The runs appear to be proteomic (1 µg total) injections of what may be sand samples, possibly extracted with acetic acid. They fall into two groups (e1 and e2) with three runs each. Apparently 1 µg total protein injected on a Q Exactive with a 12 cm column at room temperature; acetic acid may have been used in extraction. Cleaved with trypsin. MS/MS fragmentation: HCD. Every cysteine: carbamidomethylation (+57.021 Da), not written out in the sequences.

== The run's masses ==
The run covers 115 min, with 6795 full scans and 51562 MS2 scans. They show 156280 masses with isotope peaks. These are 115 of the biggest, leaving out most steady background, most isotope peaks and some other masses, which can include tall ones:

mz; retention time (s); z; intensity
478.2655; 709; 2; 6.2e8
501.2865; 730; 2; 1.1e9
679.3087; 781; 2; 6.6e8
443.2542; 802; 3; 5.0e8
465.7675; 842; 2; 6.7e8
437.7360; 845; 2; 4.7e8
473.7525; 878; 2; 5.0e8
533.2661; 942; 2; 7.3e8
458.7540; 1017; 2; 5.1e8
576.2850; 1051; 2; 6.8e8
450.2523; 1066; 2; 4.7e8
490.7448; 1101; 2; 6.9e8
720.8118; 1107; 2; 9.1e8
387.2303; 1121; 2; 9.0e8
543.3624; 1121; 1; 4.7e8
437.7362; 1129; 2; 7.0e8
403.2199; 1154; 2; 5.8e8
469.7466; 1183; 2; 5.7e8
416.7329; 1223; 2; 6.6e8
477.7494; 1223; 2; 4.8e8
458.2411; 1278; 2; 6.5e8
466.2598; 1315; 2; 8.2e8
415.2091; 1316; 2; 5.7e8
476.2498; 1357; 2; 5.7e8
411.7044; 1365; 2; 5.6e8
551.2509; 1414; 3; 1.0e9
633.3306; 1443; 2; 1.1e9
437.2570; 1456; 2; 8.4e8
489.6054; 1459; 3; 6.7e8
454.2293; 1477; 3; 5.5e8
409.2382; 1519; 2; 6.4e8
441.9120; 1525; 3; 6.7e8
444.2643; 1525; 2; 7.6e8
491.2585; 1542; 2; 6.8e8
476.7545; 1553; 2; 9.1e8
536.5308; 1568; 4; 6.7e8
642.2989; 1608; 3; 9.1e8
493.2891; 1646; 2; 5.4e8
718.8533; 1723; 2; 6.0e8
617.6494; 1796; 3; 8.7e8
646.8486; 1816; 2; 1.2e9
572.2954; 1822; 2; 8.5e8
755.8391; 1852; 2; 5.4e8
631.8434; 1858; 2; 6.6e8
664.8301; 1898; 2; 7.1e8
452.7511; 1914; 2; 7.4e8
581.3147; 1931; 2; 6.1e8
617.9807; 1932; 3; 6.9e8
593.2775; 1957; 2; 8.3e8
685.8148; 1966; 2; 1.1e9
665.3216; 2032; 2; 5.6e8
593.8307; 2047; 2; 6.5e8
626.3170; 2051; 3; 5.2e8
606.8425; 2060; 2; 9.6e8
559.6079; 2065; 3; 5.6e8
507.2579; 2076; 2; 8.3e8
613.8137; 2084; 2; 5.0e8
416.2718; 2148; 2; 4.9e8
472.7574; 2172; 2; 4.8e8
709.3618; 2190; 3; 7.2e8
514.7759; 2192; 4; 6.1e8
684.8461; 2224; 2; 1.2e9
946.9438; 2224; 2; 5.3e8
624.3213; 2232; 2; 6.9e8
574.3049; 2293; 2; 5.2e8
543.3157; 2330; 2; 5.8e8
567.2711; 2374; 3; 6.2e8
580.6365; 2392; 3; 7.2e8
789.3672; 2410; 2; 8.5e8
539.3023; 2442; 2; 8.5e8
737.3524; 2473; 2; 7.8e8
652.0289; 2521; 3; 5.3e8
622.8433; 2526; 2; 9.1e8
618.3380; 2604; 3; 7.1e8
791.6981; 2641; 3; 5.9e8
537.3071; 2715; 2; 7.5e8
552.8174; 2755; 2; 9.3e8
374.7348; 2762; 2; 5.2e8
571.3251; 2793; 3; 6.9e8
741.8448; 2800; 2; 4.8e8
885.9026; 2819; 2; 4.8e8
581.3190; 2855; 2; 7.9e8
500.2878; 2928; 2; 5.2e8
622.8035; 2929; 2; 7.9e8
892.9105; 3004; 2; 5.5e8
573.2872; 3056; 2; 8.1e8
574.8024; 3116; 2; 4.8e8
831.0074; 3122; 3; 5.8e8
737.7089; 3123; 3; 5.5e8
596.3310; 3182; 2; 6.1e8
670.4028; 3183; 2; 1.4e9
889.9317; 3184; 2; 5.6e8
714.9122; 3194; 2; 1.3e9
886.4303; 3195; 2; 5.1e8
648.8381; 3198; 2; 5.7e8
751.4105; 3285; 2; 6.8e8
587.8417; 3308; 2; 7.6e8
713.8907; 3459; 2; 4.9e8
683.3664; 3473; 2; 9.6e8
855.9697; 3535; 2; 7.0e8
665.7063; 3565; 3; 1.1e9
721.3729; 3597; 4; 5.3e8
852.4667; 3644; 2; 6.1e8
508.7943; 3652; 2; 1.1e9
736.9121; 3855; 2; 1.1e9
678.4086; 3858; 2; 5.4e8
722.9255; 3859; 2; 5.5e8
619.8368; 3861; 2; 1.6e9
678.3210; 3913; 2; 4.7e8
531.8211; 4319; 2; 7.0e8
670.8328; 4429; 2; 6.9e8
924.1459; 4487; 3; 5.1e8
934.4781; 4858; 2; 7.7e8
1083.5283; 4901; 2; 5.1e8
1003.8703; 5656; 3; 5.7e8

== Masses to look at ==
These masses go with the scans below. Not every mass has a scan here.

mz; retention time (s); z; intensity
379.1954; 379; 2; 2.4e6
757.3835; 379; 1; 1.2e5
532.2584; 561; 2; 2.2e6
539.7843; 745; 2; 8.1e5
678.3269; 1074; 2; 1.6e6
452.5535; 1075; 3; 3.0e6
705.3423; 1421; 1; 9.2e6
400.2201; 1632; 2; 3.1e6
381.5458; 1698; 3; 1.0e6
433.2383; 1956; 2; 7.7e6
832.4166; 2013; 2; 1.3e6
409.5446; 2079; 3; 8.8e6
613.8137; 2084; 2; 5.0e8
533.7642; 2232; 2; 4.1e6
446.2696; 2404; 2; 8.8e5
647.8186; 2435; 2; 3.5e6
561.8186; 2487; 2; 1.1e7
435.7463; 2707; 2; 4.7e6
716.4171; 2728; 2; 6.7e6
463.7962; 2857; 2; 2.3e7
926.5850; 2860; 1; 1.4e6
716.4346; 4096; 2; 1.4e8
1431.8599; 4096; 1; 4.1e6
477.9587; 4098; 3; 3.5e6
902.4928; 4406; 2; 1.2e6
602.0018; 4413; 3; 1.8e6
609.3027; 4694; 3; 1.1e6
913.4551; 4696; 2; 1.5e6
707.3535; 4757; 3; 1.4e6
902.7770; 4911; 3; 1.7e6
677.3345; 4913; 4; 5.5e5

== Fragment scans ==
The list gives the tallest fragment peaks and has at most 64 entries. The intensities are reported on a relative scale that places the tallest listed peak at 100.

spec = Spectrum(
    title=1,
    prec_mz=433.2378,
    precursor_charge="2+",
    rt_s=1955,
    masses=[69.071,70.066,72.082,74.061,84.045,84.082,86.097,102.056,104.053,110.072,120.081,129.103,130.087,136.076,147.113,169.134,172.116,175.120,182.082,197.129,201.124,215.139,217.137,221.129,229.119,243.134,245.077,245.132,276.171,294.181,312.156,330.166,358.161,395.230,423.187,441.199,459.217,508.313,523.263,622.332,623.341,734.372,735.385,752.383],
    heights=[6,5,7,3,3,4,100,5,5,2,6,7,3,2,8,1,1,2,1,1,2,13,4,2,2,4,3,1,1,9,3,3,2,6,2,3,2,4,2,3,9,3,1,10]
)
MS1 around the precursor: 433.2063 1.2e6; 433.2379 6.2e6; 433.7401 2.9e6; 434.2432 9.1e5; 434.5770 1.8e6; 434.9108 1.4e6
Assignment: IEDLTFK (confidence 0.99)
Matched peaks: immonium L/I at 86.097; a2 at 215.139; y6 at 752.383; y2 at 294.181; y5 at 623.341; y1 at 147.113; y1-18 at 129.103; y3 at 395.230; immonium F at 120.081; immonium E at 102.056; immonium K-17 at 84.082; b2 at 243.134; y4 at 508.313; y1-17 at 130.087; immonium E-18 at 84.045; internal ED at 245.077; y6-18 at 734.372; a3 at 330.166; immonium T at 74.061; b3 at 358.161; internal DL at 229.119; internal DL-28 at 201.124; y2-18 at 276.171

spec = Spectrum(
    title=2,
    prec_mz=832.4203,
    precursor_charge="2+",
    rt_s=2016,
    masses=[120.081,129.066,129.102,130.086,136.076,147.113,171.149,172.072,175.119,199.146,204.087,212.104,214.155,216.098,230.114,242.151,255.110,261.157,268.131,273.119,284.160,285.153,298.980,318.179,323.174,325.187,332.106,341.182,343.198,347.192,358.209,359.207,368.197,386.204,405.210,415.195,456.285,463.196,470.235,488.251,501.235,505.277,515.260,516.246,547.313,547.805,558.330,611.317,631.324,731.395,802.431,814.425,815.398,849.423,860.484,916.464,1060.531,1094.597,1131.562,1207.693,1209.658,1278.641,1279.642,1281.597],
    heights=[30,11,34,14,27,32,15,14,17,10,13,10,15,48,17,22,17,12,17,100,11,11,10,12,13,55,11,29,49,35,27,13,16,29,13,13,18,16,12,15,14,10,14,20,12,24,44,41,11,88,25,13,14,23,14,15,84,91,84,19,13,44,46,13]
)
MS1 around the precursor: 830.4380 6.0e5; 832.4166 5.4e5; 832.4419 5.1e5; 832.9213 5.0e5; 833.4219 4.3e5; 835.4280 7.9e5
Assignment: TNGLFAGSNAPSTVAEK (confidence 0.99)
Matched peaks: b3 at 273.119; y7 at 731.395; y11 at 1060.531; y12 at 1131.562; b2 at 216.098; y13 13C at 1279.642; y13 at 1278.641; y3 at 347.192; y1-18 at 129.102; y1 at 147.113; immonium F at 120.081; b4 at 386.204; a4 at 358.209; y8 at 802.431; b5-17 at 516.246; b3-18 at 255.110; b4-18 at 368.197; b5-18 at 515.260; y1-17 at 130.086; internal NG at 172.072; y5 at 547.313; internal GLF at 318.179; internal AG at 129.066

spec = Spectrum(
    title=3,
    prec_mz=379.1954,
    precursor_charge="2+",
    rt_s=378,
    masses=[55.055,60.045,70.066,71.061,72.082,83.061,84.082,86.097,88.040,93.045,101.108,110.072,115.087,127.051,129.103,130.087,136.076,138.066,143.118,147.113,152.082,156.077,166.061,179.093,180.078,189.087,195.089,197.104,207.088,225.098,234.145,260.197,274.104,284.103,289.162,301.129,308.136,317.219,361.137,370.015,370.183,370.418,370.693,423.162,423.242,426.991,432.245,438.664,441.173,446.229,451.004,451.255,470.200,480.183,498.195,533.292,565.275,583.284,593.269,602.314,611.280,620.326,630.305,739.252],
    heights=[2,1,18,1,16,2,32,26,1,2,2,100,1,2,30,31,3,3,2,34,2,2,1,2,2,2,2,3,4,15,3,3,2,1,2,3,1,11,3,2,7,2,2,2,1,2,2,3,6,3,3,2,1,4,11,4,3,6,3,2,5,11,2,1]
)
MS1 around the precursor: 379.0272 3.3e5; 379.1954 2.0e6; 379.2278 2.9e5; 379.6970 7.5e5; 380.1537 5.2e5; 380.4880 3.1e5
Assignment: HSTDGLK (confidence 0.99)
Matched peaks: immonium H at 110.072; y1 at 147.113; immonium K-17 at 84.082; y1-17 at 130.087; y1-18 at 129.103; immonium L/I at 86.097; b2 at 225.098; y3 at 317.219; y6 at 620.326; b5 at 498.195; a6 at 583.284; b4 at 441.173; b6 at 611.280; y5 at 533.292; b5-18 at 480.183; b2-18 at 207.088; y2 at 260.197; b6-18 at 593.269; a2 at 197.104; internal STDG at 361.137; b4-18 at 423.162; internal TDG at 274.104; immonium K at 101.108; y6-18 at 602.314; internal ST at 189.087; y4 at 432.245; b3-18 at 308.136; a5 at 470.200; immonium S at 60.045; immonium D at 88.040

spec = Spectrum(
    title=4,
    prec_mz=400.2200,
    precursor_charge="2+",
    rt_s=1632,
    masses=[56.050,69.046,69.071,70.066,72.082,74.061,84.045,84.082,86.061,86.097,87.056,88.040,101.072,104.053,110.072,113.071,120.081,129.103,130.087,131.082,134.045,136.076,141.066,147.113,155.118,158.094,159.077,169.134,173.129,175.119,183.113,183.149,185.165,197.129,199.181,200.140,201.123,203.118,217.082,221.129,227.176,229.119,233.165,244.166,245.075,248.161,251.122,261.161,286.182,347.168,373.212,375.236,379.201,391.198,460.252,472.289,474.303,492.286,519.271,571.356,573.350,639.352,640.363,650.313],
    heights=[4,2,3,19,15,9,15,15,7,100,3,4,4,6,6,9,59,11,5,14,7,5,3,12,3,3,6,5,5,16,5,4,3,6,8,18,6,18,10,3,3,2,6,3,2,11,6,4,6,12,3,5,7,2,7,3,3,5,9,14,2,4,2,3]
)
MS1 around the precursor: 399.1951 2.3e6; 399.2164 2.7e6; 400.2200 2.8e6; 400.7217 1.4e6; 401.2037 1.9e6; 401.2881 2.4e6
Assignment: no confident match

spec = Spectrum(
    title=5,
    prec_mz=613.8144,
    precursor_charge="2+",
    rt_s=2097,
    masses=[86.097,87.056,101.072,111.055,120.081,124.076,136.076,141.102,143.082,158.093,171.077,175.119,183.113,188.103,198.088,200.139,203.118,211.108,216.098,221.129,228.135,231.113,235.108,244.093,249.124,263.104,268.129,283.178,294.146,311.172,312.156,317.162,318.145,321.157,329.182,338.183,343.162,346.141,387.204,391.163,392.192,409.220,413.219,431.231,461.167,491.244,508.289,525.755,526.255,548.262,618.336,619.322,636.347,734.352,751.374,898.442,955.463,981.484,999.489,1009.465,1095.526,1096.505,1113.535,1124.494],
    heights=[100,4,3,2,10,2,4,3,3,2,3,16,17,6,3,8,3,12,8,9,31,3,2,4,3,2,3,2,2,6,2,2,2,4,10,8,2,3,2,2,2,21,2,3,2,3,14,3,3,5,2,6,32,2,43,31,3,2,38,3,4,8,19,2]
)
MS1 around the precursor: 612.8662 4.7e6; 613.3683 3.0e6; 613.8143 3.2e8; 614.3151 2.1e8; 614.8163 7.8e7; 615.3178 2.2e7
Assignment: INTFDQVAYR (confidence 0.99)
Matched peaks: immonium L/I at 86.097; y6 at 751.374; y8 at 999.489; y5 at 636.347; b2 at 228.135; y7 at 898.442; y3 at 409.220; y9 at 1113.535; y1 at 175.119; y4 at 508.289; b2-17 at 211.108; immonium F at 120.081; b3 at 329.182; internal TF-28 at 221.129; internal NT at 216.098; a2 at 200.139; y2 at 338.183; y9-17 at 1096.505; b3-18 at 311.172; y5-17 at 619.322; internal NT-28 at 188.103; y9-18(2+) at 548.262; internal DQ at 244.093; immonium N at 87.056; immonium Y at 136.076; y9-18 at 1095.526; y2-17 at 321.157; y8-18(2+) at 491.244; internal NT-18 at 198.088; immonium Q at 101.072; internal TF-18 at 231.113; internal TF at 249.124; internal FDQ at 391.163; y3-17 at 392.192; y1-17 at 158.093; b3-17 at 312.156; internal DQV at 343.162; y8-18 at 981.484; internal AY at 235.108; y6-17 at 734.352; internal FD at 263.104

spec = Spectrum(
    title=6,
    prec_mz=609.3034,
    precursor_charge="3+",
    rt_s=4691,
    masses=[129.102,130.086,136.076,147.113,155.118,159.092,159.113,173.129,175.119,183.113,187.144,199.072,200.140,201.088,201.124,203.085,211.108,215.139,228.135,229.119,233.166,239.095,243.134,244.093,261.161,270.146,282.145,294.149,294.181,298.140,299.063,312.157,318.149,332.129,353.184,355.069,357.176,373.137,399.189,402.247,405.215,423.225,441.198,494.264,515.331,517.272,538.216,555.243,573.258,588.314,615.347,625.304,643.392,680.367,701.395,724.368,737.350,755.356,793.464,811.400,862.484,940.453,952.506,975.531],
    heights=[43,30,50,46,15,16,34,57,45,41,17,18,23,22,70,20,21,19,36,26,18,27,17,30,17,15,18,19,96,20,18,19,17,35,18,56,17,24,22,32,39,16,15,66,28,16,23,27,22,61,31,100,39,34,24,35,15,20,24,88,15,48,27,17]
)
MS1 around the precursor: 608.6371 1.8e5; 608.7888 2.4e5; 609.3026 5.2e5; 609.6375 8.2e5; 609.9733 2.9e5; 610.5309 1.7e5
Assignment: LNEESISLESVMAEFK (confidence 0.99)
Matched peaks: y5 at 625.304; y2 at 294.181; y7 at 811.400; y4 at 494.264; y8 at 940.453; y1 at 147.113; y1-18 at 129.102; y3-18 at 405.215; b2 at 228.135; internal MAE at 332.129; y6 at 724.368; y1-17 at 130.086; b5-18 at 555.243; internal NEE at 373.137; a2 at 200.140; b5 at 573.258; b2-17 at 211.108; b7-18 at 755.356; internal SVM at 318.149; b3 at 357.176; y3 at 423.225

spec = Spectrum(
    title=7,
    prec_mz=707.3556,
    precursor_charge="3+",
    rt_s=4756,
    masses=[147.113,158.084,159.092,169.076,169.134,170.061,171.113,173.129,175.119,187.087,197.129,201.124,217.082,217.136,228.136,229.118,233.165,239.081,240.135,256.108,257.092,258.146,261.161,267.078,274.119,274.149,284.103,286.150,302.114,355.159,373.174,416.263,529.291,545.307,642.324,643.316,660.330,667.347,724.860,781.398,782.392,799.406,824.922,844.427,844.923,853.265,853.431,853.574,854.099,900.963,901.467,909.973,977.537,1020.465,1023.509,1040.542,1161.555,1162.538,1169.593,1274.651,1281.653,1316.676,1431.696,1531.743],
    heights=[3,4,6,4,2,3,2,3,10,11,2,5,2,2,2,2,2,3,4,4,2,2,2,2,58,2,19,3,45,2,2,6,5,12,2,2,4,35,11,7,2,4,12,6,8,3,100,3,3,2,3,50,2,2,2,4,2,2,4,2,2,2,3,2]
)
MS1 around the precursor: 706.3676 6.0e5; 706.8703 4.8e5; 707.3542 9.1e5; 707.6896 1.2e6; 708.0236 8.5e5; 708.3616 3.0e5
Assignment: DWIGSLDFEQLRDELQR (confidence 0.99)
Matched peaks: y14(2+) at 853.431; a2 at 274.119; y15(2+) at 909.973; b2 at 302.114; y10(2+) at 667.347; b2-18 at 284.103; y4 at 545.307; y13(2+) at 824.922; y11(2+) at 724.860; y1 at 175.119; y14-17(2+) at 844.923; y12(2+) at 781.398; immonium W at 159.092; y14-18(2+) at 844.427; y3 at 416.263; y8(2+) at 529.291; internal SL at 201.124; y5 at 660.330; y8-17 at 1040.542; y6-17 at 799.406; internal IGS-18 at 240.135; y9-17 at 1169.593; y15-17(2+) at 901.467; y11-17 at 1431.696; internal SL-28 at 173.129; y2-17 at 286.150; internal LD at 229.118; internal GSLD at 373.174; internal IG at 171.113; y15-18(2+) at 900.963; internal IGS at 258.146; y5-18 at 642.324

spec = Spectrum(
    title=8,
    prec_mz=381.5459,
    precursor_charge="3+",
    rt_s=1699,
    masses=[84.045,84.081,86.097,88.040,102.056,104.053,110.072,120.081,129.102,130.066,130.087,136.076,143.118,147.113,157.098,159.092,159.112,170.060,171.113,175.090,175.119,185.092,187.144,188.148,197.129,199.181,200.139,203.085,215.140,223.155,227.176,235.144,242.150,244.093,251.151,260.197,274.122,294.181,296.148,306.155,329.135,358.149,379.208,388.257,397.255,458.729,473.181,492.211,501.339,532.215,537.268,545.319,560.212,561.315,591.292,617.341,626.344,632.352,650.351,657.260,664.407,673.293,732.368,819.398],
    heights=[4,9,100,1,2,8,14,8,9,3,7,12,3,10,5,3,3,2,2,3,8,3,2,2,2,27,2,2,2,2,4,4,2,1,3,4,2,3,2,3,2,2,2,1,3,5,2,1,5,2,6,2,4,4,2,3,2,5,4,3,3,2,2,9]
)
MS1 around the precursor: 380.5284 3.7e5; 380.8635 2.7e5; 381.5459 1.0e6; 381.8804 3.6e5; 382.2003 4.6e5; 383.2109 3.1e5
Assignment: LLPSDGYHIK (confidence 0.99)
Matched peaks: immonium L/I at 86.097; a2 at 199.181; immonium H at 110.072; immonium Y at 136.076; y1 at 147.113; y1-18 at 129.102; y7 at 819.398; immonium K-17 at 84.081; y1-17 at 130.087; internal PS-28 at 157.098; y8(2+) at 458.729; y2 at 260.197; b2 at 227.176; y8(3+) at 306.155; y5 at 617.341; y3 at 397.255; internal PSDGYH at 657.260; internal HI at 251.151; internal PS at 185.092; internal GYH at 358.149; internal DGYH at 473.181; internal HI-28 at 223.155; y6 at 732.368; immonium D at 88.040

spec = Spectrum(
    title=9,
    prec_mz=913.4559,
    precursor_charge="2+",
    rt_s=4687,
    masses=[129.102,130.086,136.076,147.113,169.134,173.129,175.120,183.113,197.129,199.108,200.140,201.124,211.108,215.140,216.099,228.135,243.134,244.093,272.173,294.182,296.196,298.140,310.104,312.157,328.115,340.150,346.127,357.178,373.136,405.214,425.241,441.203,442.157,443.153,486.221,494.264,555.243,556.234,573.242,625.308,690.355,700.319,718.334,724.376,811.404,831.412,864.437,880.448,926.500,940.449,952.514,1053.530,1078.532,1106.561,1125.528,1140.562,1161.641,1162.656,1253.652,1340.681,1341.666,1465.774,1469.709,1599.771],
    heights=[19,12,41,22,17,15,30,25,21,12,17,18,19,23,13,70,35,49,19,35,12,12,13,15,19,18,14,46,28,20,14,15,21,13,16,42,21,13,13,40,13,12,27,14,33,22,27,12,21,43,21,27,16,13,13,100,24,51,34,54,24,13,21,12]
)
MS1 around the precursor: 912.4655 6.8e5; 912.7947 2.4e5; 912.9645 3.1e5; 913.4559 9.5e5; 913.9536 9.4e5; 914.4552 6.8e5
Same neutral mass as scan 6, in a different charge state and at about the same time. Shared peaks include scan 6's b3, y1, y2, y4, y5, y6, y7 and y8.
Assignment: LNEESISLESVMAEFK (confidence 0.90)
Matched peaks: y10 at 1140.562; b2 at 228.135; y12 at 1340.681; internal NE at 244.093; b3 at 357.178; y8 at 940.449; y4 at 494.264; y5 at 625.308; y2 at 294.182; internal LE at 243.134; y11 at 1253.652; y7 at 811.404; internal NEE at 373.136; y9 at 1053.530; internal SI-18 at 183.113; internal LE-28 at 215.140; y1 at 147.113; b5-18 at 555.243; y13 at 1469.709; y3-18 at 405.214; internal EES-18 at 328.115; y1-18 at 129.102; b2-17 at 211.108; internal SI at 201.124; b3-17 at 340.150; a2 at 200.140; b4 at 486.221; internal SI-28 at 173.129; internal EES at 346.127; y6 at 724.376; internal NE-28 at 216.099; y1-17 at 130.086

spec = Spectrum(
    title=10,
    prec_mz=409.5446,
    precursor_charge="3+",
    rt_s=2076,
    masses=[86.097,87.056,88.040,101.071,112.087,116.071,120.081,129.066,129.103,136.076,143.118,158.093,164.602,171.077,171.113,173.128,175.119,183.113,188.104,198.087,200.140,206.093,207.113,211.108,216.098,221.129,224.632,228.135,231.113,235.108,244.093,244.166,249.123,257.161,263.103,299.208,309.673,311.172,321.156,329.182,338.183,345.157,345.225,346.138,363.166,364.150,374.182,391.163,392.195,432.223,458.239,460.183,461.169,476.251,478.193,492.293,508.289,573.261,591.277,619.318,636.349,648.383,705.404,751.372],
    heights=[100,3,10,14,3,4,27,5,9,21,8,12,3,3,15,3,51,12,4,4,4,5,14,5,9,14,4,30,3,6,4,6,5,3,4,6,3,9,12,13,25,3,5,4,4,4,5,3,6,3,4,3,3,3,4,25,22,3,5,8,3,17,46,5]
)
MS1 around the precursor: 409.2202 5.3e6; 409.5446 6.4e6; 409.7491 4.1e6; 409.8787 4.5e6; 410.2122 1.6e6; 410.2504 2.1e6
The same neutral mass as scan 5, at another charge and at about the same time. The peaks in common include scan 5's b2, b3, y1, y2, y4, y5 and y6.
Assignment: INTFDQVAYR (confidence 0.99)
Matched peaks: immonium L/I at 86.097; y1 at 175.119; b2 at 228.135; immonium F at 120.081; y2 at 338.183; y4 at 508.289; immonium Y at 136.076; internal VA at 171.113; immonium Q at 101.071; internal TF-28 at 221.129; internal AY-28 at 207.113; b3 at 329.182; y2-17 at 321.156; y1-17 at 158.093; immonium D at 88.040; b3-18 at 311.172; internal NT at 216.098; internal VA-28 at 143.118; y5-17 at 619.318; y3-17 at 392.195; internal AY at 235.108; internal TF at 249.123; y6 at 751.372; b5 at 591.277; b2-17 at 211.108; internal NTF at 363.166; internal FD at 263.103; internal TFD at 364.150; internal NTFD at 478.193; internal DQ at 244.093; internal NT-18 at 198.087; internal NT-28 at 188.104; a2 at 200.140; internal TFD-18 at 346.138; b4-18 at 458.239; y5 at 636.349; internal NTF-18 at 345.157; immonium N at 87.056; internal FDQ at 391.163; immonium R-17 at 112.087; internal TF-18 at 231.113; b4 at 476.251

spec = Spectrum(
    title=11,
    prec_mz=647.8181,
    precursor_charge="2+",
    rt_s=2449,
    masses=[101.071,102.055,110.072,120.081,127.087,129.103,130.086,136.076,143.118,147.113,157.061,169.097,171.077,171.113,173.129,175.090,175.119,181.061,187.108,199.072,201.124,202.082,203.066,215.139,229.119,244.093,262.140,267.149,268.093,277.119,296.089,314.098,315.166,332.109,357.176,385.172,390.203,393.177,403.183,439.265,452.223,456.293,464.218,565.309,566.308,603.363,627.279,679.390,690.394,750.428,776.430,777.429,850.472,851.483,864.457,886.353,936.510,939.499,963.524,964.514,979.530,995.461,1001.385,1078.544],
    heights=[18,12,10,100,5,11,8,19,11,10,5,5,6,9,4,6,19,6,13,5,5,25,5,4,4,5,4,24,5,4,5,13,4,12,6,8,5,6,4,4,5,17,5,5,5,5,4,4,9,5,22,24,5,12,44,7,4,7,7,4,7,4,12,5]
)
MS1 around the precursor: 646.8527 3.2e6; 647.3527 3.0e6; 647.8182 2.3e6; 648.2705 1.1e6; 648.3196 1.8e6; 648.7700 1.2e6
Assignment: ESDVSSSFPALR (confidence 0.99)
Matched peaks: immonium F at 120.081; y8 at 864.457; y7 at 777.429; y1 at 175.119; y4 at 456.293; b3-18 at 314.098; internal VS at 187.108; b3 at 332.109; a1 at 102.055; y6 at 690.394; y9 at 963.524; b2-18 at 199.072; y5 at 603.363; y10 at 1078.544; internal SD at 203.066; internal PA at 169.097; y4-17 at 439.265

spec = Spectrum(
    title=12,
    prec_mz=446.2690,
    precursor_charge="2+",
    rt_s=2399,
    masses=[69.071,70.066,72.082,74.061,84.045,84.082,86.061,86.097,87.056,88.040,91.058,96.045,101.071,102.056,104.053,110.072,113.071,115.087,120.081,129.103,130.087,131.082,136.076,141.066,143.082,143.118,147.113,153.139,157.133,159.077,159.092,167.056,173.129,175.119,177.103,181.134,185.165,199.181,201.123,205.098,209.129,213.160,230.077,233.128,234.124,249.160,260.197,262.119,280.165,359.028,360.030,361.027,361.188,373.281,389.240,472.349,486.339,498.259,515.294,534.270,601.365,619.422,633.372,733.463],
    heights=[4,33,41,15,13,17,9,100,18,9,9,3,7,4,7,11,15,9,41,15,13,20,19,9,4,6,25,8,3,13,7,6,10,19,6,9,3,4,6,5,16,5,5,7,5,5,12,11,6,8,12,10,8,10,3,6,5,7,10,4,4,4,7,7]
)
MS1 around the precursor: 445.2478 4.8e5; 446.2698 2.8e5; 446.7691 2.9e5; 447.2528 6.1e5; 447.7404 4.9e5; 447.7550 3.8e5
Assignment: GTNFVLLK (confidence 0.99)
Matched peaks: immonium L/I at 86.097; immonium F at 120.081; immonium V at 72.082; y1 at 147.113; a2 at 131.082; immonium N at 87.056; immonium K-17 at 84.082; immonium T at 74.061; y1-18 at 129.103; y1-17 at 130.087; b2 at 159.077; y2 at 260.197; internal NF at 262.119; y3 at 373.281; b2-18 at 141.066; internal NFV at 361.188; y6 at 733.463; y4 at 472.349; internal NF-28 at 234.124; internal VL at 213.160; y5 at 619.422; internal VL-28 at 185.165

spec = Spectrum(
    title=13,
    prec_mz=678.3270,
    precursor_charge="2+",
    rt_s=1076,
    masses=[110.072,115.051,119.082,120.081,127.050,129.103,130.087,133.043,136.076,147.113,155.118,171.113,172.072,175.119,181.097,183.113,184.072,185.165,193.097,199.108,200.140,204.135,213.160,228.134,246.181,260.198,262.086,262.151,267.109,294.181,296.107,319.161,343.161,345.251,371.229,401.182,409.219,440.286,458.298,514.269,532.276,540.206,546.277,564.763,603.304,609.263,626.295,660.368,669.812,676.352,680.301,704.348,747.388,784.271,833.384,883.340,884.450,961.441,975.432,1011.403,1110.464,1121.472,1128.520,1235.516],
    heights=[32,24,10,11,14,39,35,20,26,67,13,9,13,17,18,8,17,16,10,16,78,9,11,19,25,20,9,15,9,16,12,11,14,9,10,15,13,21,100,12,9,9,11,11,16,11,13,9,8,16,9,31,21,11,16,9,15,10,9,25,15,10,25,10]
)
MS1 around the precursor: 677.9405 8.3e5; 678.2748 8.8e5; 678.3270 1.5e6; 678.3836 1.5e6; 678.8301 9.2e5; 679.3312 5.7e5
Assignment: NIDEHASEDVVK (confidence 0.99)
Matched peaks: a2 at 200.140; y1 at 147.113; y1-18 at 129.103; y1-17 at 130.087; immonium H at 110.072; y2 at 246.181; y10 at 1128.520; b9 at 1011.403; y7 at 747.388; b2 at 228.134; y6 at 676.352; y8 at 884.450; b10 at 1110.464; b3 at 343.161; y10(2+) at 564.763; b5 at 609.263; b6 at 680.301; y3 at 345.251; precursor-17(2+) at 669.812
Probable co-eluting peptide: GGGGGSTCYNCQETGHFSR, charge 3, m/z 677.94; its peaks: b2 at 115.051; b3 at 172.072; y1 at 175.119; y2 at 262.151; y3 at 409.219; y4 at 546.277; y5 at 603.304; y6 at 704.348; y10 at 1235.516

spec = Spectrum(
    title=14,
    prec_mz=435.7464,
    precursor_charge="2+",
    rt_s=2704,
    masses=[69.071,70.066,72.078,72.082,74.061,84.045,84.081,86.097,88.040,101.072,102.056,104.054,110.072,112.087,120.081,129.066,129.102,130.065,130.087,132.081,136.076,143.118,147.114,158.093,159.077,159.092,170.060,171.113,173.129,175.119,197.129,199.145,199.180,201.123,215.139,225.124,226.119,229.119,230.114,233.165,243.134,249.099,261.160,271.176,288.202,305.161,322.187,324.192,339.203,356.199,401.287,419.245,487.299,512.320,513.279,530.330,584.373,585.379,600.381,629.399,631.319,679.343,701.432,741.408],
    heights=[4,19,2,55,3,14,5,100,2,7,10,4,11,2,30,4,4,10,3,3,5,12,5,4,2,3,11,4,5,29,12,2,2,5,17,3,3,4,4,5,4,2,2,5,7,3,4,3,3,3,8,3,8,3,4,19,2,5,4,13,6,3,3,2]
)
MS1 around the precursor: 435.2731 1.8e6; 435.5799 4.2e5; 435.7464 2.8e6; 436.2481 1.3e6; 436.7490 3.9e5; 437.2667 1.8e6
Assignment: unknown

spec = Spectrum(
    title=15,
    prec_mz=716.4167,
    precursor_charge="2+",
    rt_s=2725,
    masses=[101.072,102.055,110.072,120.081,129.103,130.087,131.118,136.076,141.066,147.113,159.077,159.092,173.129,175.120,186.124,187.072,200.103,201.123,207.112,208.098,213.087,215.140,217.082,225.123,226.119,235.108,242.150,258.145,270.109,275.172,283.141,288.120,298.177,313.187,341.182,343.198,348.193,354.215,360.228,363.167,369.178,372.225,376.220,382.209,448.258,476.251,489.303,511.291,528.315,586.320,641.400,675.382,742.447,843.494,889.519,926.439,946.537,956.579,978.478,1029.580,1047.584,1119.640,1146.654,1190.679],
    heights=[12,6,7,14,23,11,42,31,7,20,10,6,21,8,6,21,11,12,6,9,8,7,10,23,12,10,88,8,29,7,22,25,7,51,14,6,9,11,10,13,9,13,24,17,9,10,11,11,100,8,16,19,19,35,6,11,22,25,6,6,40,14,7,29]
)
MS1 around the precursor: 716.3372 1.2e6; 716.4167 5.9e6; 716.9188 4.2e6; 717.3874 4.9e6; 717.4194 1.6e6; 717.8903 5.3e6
Assignment: IQAYLTTLPANVK (confidence 0.99)
Matched peaks: y5 at 528.315; b2 at 242.150; b3 at 313.187; y8 at 843.494; immonium Y at 136.076; y11 at 1190.679; y9 at 956.579; b2-17 at 225.123; y1-18 at 129.103; internal PAN at 283.141; y1 at 147.113; y7 at 742.447; internal PANV at 382.209; y6 at 641.400; y10 at 1119.640; internal QAY at 363.167; immonium Q at 101.072; y1-17 at 130.087; internal QA at 200.103; y5-17 at 511.291; internal AY at 235.108; b4 at 476.251; y3 at 360.228; a4 at 448.258; internal AYL at 348.193; internal LT at 215.140; y3-17 at 343.198; internal AY-28 at 207.112
Probable co-eluting peptide: GETVTGTIWITQK, charge 2, m/z 717.39; its peaks: b2 at 187.072; y2 at 275.172; b3 at 288.120; y3 at 376.220; y4 at 489.303; y5 at 675.382; y7 at 889.519; y8 at 946.537; y9 at 1047.584; y10 at 1146.654

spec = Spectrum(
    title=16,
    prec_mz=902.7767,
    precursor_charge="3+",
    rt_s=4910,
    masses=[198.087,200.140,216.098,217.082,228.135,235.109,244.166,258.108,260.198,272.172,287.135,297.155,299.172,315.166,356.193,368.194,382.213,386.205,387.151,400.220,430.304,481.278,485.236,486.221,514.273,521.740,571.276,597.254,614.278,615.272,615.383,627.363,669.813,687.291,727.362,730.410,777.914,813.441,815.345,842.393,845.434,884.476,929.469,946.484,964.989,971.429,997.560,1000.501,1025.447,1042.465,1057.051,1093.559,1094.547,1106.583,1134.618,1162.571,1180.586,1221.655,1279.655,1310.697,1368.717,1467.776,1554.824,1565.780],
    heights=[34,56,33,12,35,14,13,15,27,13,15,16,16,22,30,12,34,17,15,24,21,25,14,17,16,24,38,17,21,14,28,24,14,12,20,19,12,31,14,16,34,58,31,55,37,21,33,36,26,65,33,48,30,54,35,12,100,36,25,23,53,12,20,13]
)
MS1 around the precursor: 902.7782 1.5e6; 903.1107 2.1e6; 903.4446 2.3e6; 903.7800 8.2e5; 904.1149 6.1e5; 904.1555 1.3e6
Assignment: NIQEELDEAVASGAVSFTDDGQAVLK (confidence 0.99)
Matched peaks: y11 at 1180.586; b9 at 1042.465; a2 at 200.140; y9 at 946.484; y10 at 1093.559; b2 at 228.135; y8 at 845.434; internal ASG-18 at 198.087; internal ASG at 216.098; b3 at 356.193; y6 at 615.383; y2 at 260.198; b9-17 at 1025.447; y12 at 1279.655; internal VASG at 315.166; y4 at 430.304; b5 at 614.278; b8 at 971.429; b6 at 727.362; y7 at 730.410; b5-17 at 597.254; internal QAV at 299.172; b7 at 842.393; internal QE at 258.108; internal QEE at 387.151; internal ASGA at 287.135; internal SF at 235.109; b4 at 485.236; y16 at 1565.780; y11-18 at 1162.571; internal TD at 217.082

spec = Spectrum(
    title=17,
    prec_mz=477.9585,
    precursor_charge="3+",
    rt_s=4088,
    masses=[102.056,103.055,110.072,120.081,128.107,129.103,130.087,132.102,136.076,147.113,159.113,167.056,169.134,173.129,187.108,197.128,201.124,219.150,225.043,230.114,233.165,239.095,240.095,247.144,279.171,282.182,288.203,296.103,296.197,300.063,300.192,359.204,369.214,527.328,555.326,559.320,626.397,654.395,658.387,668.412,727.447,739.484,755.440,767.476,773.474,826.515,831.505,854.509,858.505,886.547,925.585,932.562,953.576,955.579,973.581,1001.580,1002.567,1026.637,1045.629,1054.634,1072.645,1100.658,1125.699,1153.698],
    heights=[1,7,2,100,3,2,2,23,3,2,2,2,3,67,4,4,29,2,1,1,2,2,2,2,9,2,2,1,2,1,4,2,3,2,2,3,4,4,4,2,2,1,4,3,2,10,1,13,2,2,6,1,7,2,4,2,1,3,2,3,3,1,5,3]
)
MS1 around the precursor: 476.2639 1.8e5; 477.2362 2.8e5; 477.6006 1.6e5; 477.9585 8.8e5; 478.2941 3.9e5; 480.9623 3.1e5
Assignment: SIVSLTTRPVVFL (confidence 0.99)
Matched peaks: immonium F at 120.081; a2 at 173.129; b2 at 201.124; y1 at 132.102; y2 at 279.171; a11 at 1125.699; b3 at 300.192; internal VS at 187.108; internal PV at 197.128; b11 at 1153.698; b4-18 at 369.214; internal PV-28 at 169.134; a10 at 1026.637; b10 at 1054.634; b8 at 858.505; internal VS-28 at 159.113; internal PVV at 296.197; b3-18 at 282.182; internal TTR at 359.204; internal VF-28 at 219.150; internal VF at 247.144; y8 at 932.562; y7 at 831.505

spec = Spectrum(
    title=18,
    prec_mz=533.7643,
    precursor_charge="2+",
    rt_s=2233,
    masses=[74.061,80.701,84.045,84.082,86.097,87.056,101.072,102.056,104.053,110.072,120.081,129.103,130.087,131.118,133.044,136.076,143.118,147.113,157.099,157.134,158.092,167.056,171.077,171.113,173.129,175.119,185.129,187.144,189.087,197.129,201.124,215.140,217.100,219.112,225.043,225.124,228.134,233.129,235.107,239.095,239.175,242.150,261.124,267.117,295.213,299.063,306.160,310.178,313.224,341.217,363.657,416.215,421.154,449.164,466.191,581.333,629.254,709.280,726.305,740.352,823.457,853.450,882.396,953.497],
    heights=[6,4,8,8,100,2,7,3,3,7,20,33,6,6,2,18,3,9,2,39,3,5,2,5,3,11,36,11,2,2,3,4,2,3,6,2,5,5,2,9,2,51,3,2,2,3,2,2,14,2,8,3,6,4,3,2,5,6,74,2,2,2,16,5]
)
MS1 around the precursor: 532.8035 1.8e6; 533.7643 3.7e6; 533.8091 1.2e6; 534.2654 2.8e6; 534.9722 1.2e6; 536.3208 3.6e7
Assignment: ALGVPYCMR (confidence 0.99)
Matched peaks: immonium L/I at 86.097; y5 at 726.305; b3 at 242.150; a2 at 157.134; b2 at 185.129; internal GV-28 at 129.103; immonium Y at 136.076; y7 at 882.396; a4 at 313.224; y1 at 175.119; y5(2+) at 363.657; y5-17 at 709.280; internal PYC at 421.154; internal LG at 171.113; y4 at 629.254; internal PY-28 at 233.129; y3-17 at 449.164; y3 at 466.191; immonium M at 104.053; internal LG-28 at 143.118; internal PY at 261.124; y1-17 at 158.092; b4 at 341.217; internal VP at 197.129; y2 at 306.160; internal GV at 157.099; immonium C(cam) at 133.044

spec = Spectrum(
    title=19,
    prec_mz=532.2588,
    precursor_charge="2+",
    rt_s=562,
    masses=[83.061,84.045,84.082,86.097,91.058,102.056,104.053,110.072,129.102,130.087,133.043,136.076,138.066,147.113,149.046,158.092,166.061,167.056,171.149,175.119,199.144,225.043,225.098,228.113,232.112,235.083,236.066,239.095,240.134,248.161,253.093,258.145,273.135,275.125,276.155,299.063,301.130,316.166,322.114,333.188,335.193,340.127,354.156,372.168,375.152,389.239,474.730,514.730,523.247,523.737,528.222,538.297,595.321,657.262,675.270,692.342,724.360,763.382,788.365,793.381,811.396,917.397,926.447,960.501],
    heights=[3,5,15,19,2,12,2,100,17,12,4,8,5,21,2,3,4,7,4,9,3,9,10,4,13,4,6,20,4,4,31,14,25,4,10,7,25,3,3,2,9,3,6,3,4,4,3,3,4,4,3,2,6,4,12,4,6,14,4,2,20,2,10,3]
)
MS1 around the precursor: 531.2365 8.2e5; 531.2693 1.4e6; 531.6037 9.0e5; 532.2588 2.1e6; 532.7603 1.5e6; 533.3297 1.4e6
Assignment: HYASSEIEK (confidence 0.99)
Matched peaks: immonium H at 110.072; b2 at 301.130; a2 at 273.135; y1 at 147.113; immonium L/I at 86.097; y1-18 at 129.102; immonium K-17 at 84.082; y7 at 763.382; y2-18 at 258.145; y1-17 at 130.087; b6 at 675.270; immonium E at 102.056; y8 at 926.447; y2 at 276.155; immonium Y at 136.076; b3-18 at 354.156; immonium E-18 at 84.045; b7 at 788.365; precursor-17(2+) at 523.737; precursor-18(2+) at 523.247; y3 at 389.239; internal ASSE at 375.152; b6-18 at 657.262; y6 at 692.342; b3 at 372.168; b5-18 at 528.222; b8 at 917.397

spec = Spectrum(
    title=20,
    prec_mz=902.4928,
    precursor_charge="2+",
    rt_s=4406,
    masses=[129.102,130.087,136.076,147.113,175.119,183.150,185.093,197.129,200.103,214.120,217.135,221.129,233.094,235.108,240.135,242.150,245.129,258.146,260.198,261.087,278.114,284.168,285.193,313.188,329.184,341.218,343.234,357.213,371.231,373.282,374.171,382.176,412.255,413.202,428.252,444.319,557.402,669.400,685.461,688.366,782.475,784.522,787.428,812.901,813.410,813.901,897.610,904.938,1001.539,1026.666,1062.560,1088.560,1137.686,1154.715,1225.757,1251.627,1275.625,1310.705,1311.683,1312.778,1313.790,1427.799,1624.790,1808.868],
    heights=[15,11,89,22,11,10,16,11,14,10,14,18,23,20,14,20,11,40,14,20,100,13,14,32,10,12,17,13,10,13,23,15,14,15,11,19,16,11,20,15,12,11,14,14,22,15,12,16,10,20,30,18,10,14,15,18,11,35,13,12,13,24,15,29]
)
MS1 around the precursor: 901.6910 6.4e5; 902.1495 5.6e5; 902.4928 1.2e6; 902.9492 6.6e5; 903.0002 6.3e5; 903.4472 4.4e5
Assignment: YNVDSAQELVQLALIK (confidence 0.90)
Matched peaks: b2 at 278.114; immonium Y at 136.076; internal QLA at 313.188; y13 at 1427.799; y1 at 147.113; y6 at 685.461; b2-17 at 261.087; y9 at 1026.666; y4 at 444.319; y5 at 557.402; y11 at 1225.757; y1-18 at 129.102; y10 at 1154.715; y2 at 260.198; internal VQLA at 412.255; y3 at 373.282; y12 13C at 1313.790; y8 at 897.610; y12 at 1312.778; internal LVQ at 341.218; y1-17 at 130.087; y7 at 784.522; y10-17 at 1137.686

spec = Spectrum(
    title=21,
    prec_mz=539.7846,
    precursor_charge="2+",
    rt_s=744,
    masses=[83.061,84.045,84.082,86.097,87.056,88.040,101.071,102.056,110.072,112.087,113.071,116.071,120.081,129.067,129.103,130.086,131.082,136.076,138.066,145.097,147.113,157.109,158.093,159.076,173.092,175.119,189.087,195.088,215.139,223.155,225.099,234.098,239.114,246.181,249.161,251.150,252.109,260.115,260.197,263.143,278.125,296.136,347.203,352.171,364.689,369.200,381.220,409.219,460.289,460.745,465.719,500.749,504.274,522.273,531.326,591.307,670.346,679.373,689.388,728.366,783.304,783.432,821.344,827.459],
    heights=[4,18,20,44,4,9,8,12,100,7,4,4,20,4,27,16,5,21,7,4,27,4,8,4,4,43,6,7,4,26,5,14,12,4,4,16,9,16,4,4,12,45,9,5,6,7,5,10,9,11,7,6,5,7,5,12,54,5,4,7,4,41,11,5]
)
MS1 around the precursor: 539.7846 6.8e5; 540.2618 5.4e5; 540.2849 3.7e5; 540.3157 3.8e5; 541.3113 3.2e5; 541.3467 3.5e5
Assignment: GTHIMGIGHR (confidence 0.98)
Matched peaks: immonium H at 110.072; y6 at 670.346; b3 at 296.136; immonium L/I at 86.097; y1 at 175.119; y7 at 783.432; internal HI-28 at 223.155; internal HI at 251.150; b3-18 at 278.125; internal TH at 239.114; y8(2+) at 460.745; b4 at 409.219; y1-17 at 158.093; y3 at 369.200; internal GH at 195.088; immonium R-17 at 112.087; a2 at 131.082; y3-17 at 352.171; y1-18 at 157.109; b2 at 159.076

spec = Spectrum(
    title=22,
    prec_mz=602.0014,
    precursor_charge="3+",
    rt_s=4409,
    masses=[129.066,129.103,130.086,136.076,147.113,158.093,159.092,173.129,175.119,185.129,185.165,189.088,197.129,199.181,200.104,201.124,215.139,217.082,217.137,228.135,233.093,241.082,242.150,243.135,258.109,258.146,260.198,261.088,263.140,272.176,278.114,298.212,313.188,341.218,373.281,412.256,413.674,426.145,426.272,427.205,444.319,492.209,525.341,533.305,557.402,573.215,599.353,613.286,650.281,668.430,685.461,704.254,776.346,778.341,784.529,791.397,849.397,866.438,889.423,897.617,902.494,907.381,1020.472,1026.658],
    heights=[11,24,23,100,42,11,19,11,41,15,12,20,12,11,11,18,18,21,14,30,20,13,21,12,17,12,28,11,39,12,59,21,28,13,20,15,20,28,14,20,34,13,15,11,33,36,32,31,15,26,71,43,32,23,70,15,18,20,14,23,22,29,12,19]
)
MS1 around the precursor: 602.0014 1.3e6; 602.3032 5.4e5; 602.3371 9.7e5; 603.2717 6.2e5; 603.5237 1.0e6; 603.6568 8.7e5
The same neutral mass as scan 20, in a different charge state and at about the same time. Shared peaks include scan 20's y2, y3, y4, y5, y6, y7, y8 and y9.
Assignment: YNVDSAQELVQLALIK (confidence 0.99)
Matched peaks: immonium Y at 136.076; y6 at 685.461; y7 at 784.529; b2 at 278.114; y1 at 147.113; y4 at 444.319; y5 at 557.402; internal VQ at 228.135; b8 at 907.381; internal QLA at 313.188; y2 at 260.198; y6-17 at 668.430; y1-18 at 129.103; y8 at 897.617; y1-17 at 130.086; b7 at 778.341; precursor(2+) at 902.494; internal QL at 242.150; internal LAL at 298.212; y3 at 373.281; y9 at 1026.658; internal EL-28 at 215.139; internal QE at 258.109; internal VQLA at 412.256; b6 at 650.281; internal LA at 185.129; internal QLAL at 426.272; b4 at 492.209; internal LVQ at 341.218; internal EL at 243.135; b9 at 1020.472; internal AQ at 200.104; b2-17 at 261.088

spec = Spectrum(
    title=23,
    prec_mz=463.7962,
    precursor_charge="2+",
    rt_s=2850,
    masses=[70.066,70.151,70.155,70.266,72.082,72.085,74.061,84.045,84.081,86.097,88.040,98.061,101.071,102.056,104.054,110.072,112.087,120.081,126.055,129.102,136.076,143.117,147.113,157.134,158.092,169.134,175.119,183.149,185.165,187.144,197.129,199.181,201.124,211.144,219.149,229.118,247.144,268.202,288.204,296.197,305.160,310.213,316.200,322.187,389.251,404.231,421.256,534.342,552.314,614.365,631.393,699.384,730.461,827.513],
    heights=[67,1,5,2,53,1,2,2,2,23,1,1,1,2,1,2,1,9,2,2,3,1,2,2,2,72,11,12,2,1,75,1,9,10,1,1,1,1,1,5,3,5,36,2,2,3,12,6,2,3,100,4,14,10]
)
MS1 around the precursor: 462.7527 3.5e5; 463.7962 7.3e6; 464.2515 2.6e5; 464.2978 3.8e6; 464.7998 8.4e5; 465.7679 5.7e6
Assignment: VPVPIVFR (confidence 0.99)
Matched peaks: y5 at 631.393; b2 at 197.129; a2 at 169.134; immonium P at 70.066; immonium V at 72.082; y5(2+) at 316.200; immonium L/I at 86.097; y6 at 730.461; internal PI-28 at 183.149; y3 at 421.256; y1 at 175.119; y7 at 827.513; internal PI at 211.144; immonium F at 120.081; y4 at 534.342; b3 at 296.197; internal VPI at 310.213; y2-17 at 305.160; y5-17 at 614.365; y3-17 at 404.231; y1-17 at 158.092; y2 at 322.187; internal VF-28 at 219.149; immonium R-17 at 112.087; internal VF at 247.144; a3 at 268.202

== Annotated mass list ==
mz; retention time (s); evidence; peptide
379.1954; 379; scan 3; HSTDGLK
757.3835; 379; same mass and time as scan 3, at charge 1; HSTDGLK
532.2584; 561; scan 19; HYASSEIEK
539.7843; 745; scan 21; GTHIMGIGHR
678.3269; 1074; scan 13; NIDEHASEDVVK
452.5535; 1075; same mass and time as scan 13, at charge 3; NIDEHASEDVVK
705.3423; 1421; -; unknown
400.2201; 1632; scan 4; unknown
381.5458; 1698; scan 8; LLPSDGYHIK
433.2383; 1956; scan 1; IEDLTFK
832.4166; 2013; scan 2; TNGLFAGSNAPSTVAEK
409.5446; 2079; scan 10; INTFDQVAYR
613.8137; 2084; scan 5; INTFDQVAYR
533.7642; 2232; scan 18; ALGVPYCMR
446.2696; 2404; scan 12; GTNFVLLK
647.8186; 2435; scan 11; ESDVSSSFPALR
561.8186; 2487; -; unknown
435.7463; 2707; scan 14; unknown
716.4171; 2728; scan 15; IQAYLTTLPANVK
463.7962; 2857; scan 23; VPVPIVFR
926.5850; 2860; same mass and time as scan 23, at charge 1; VPVPIVFR
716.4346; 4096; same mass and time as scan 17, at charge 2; SIVSLTTRPVVFL
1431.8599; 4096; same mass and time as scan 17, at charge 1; SIVSLTTRPVVFL
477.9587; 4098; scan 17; SIVSLTTRPVVFL
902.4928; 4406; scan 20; YNVDSAQELVQLALIK
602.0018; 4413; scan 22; YNVDSAQELVQLALIK
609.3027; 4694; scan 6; LNEESISLESVMAEFK
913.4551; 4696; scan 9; LNEESISLESVMAEFK
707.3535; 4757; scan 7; DWIGSLDFEQLRDELQR
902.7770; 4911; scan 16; NIQEELDEAVASGAVSFTDDGQAVLK
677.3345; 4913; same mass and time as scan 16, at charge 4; NIQEELDEAVASGAVSFTDDGQAVLK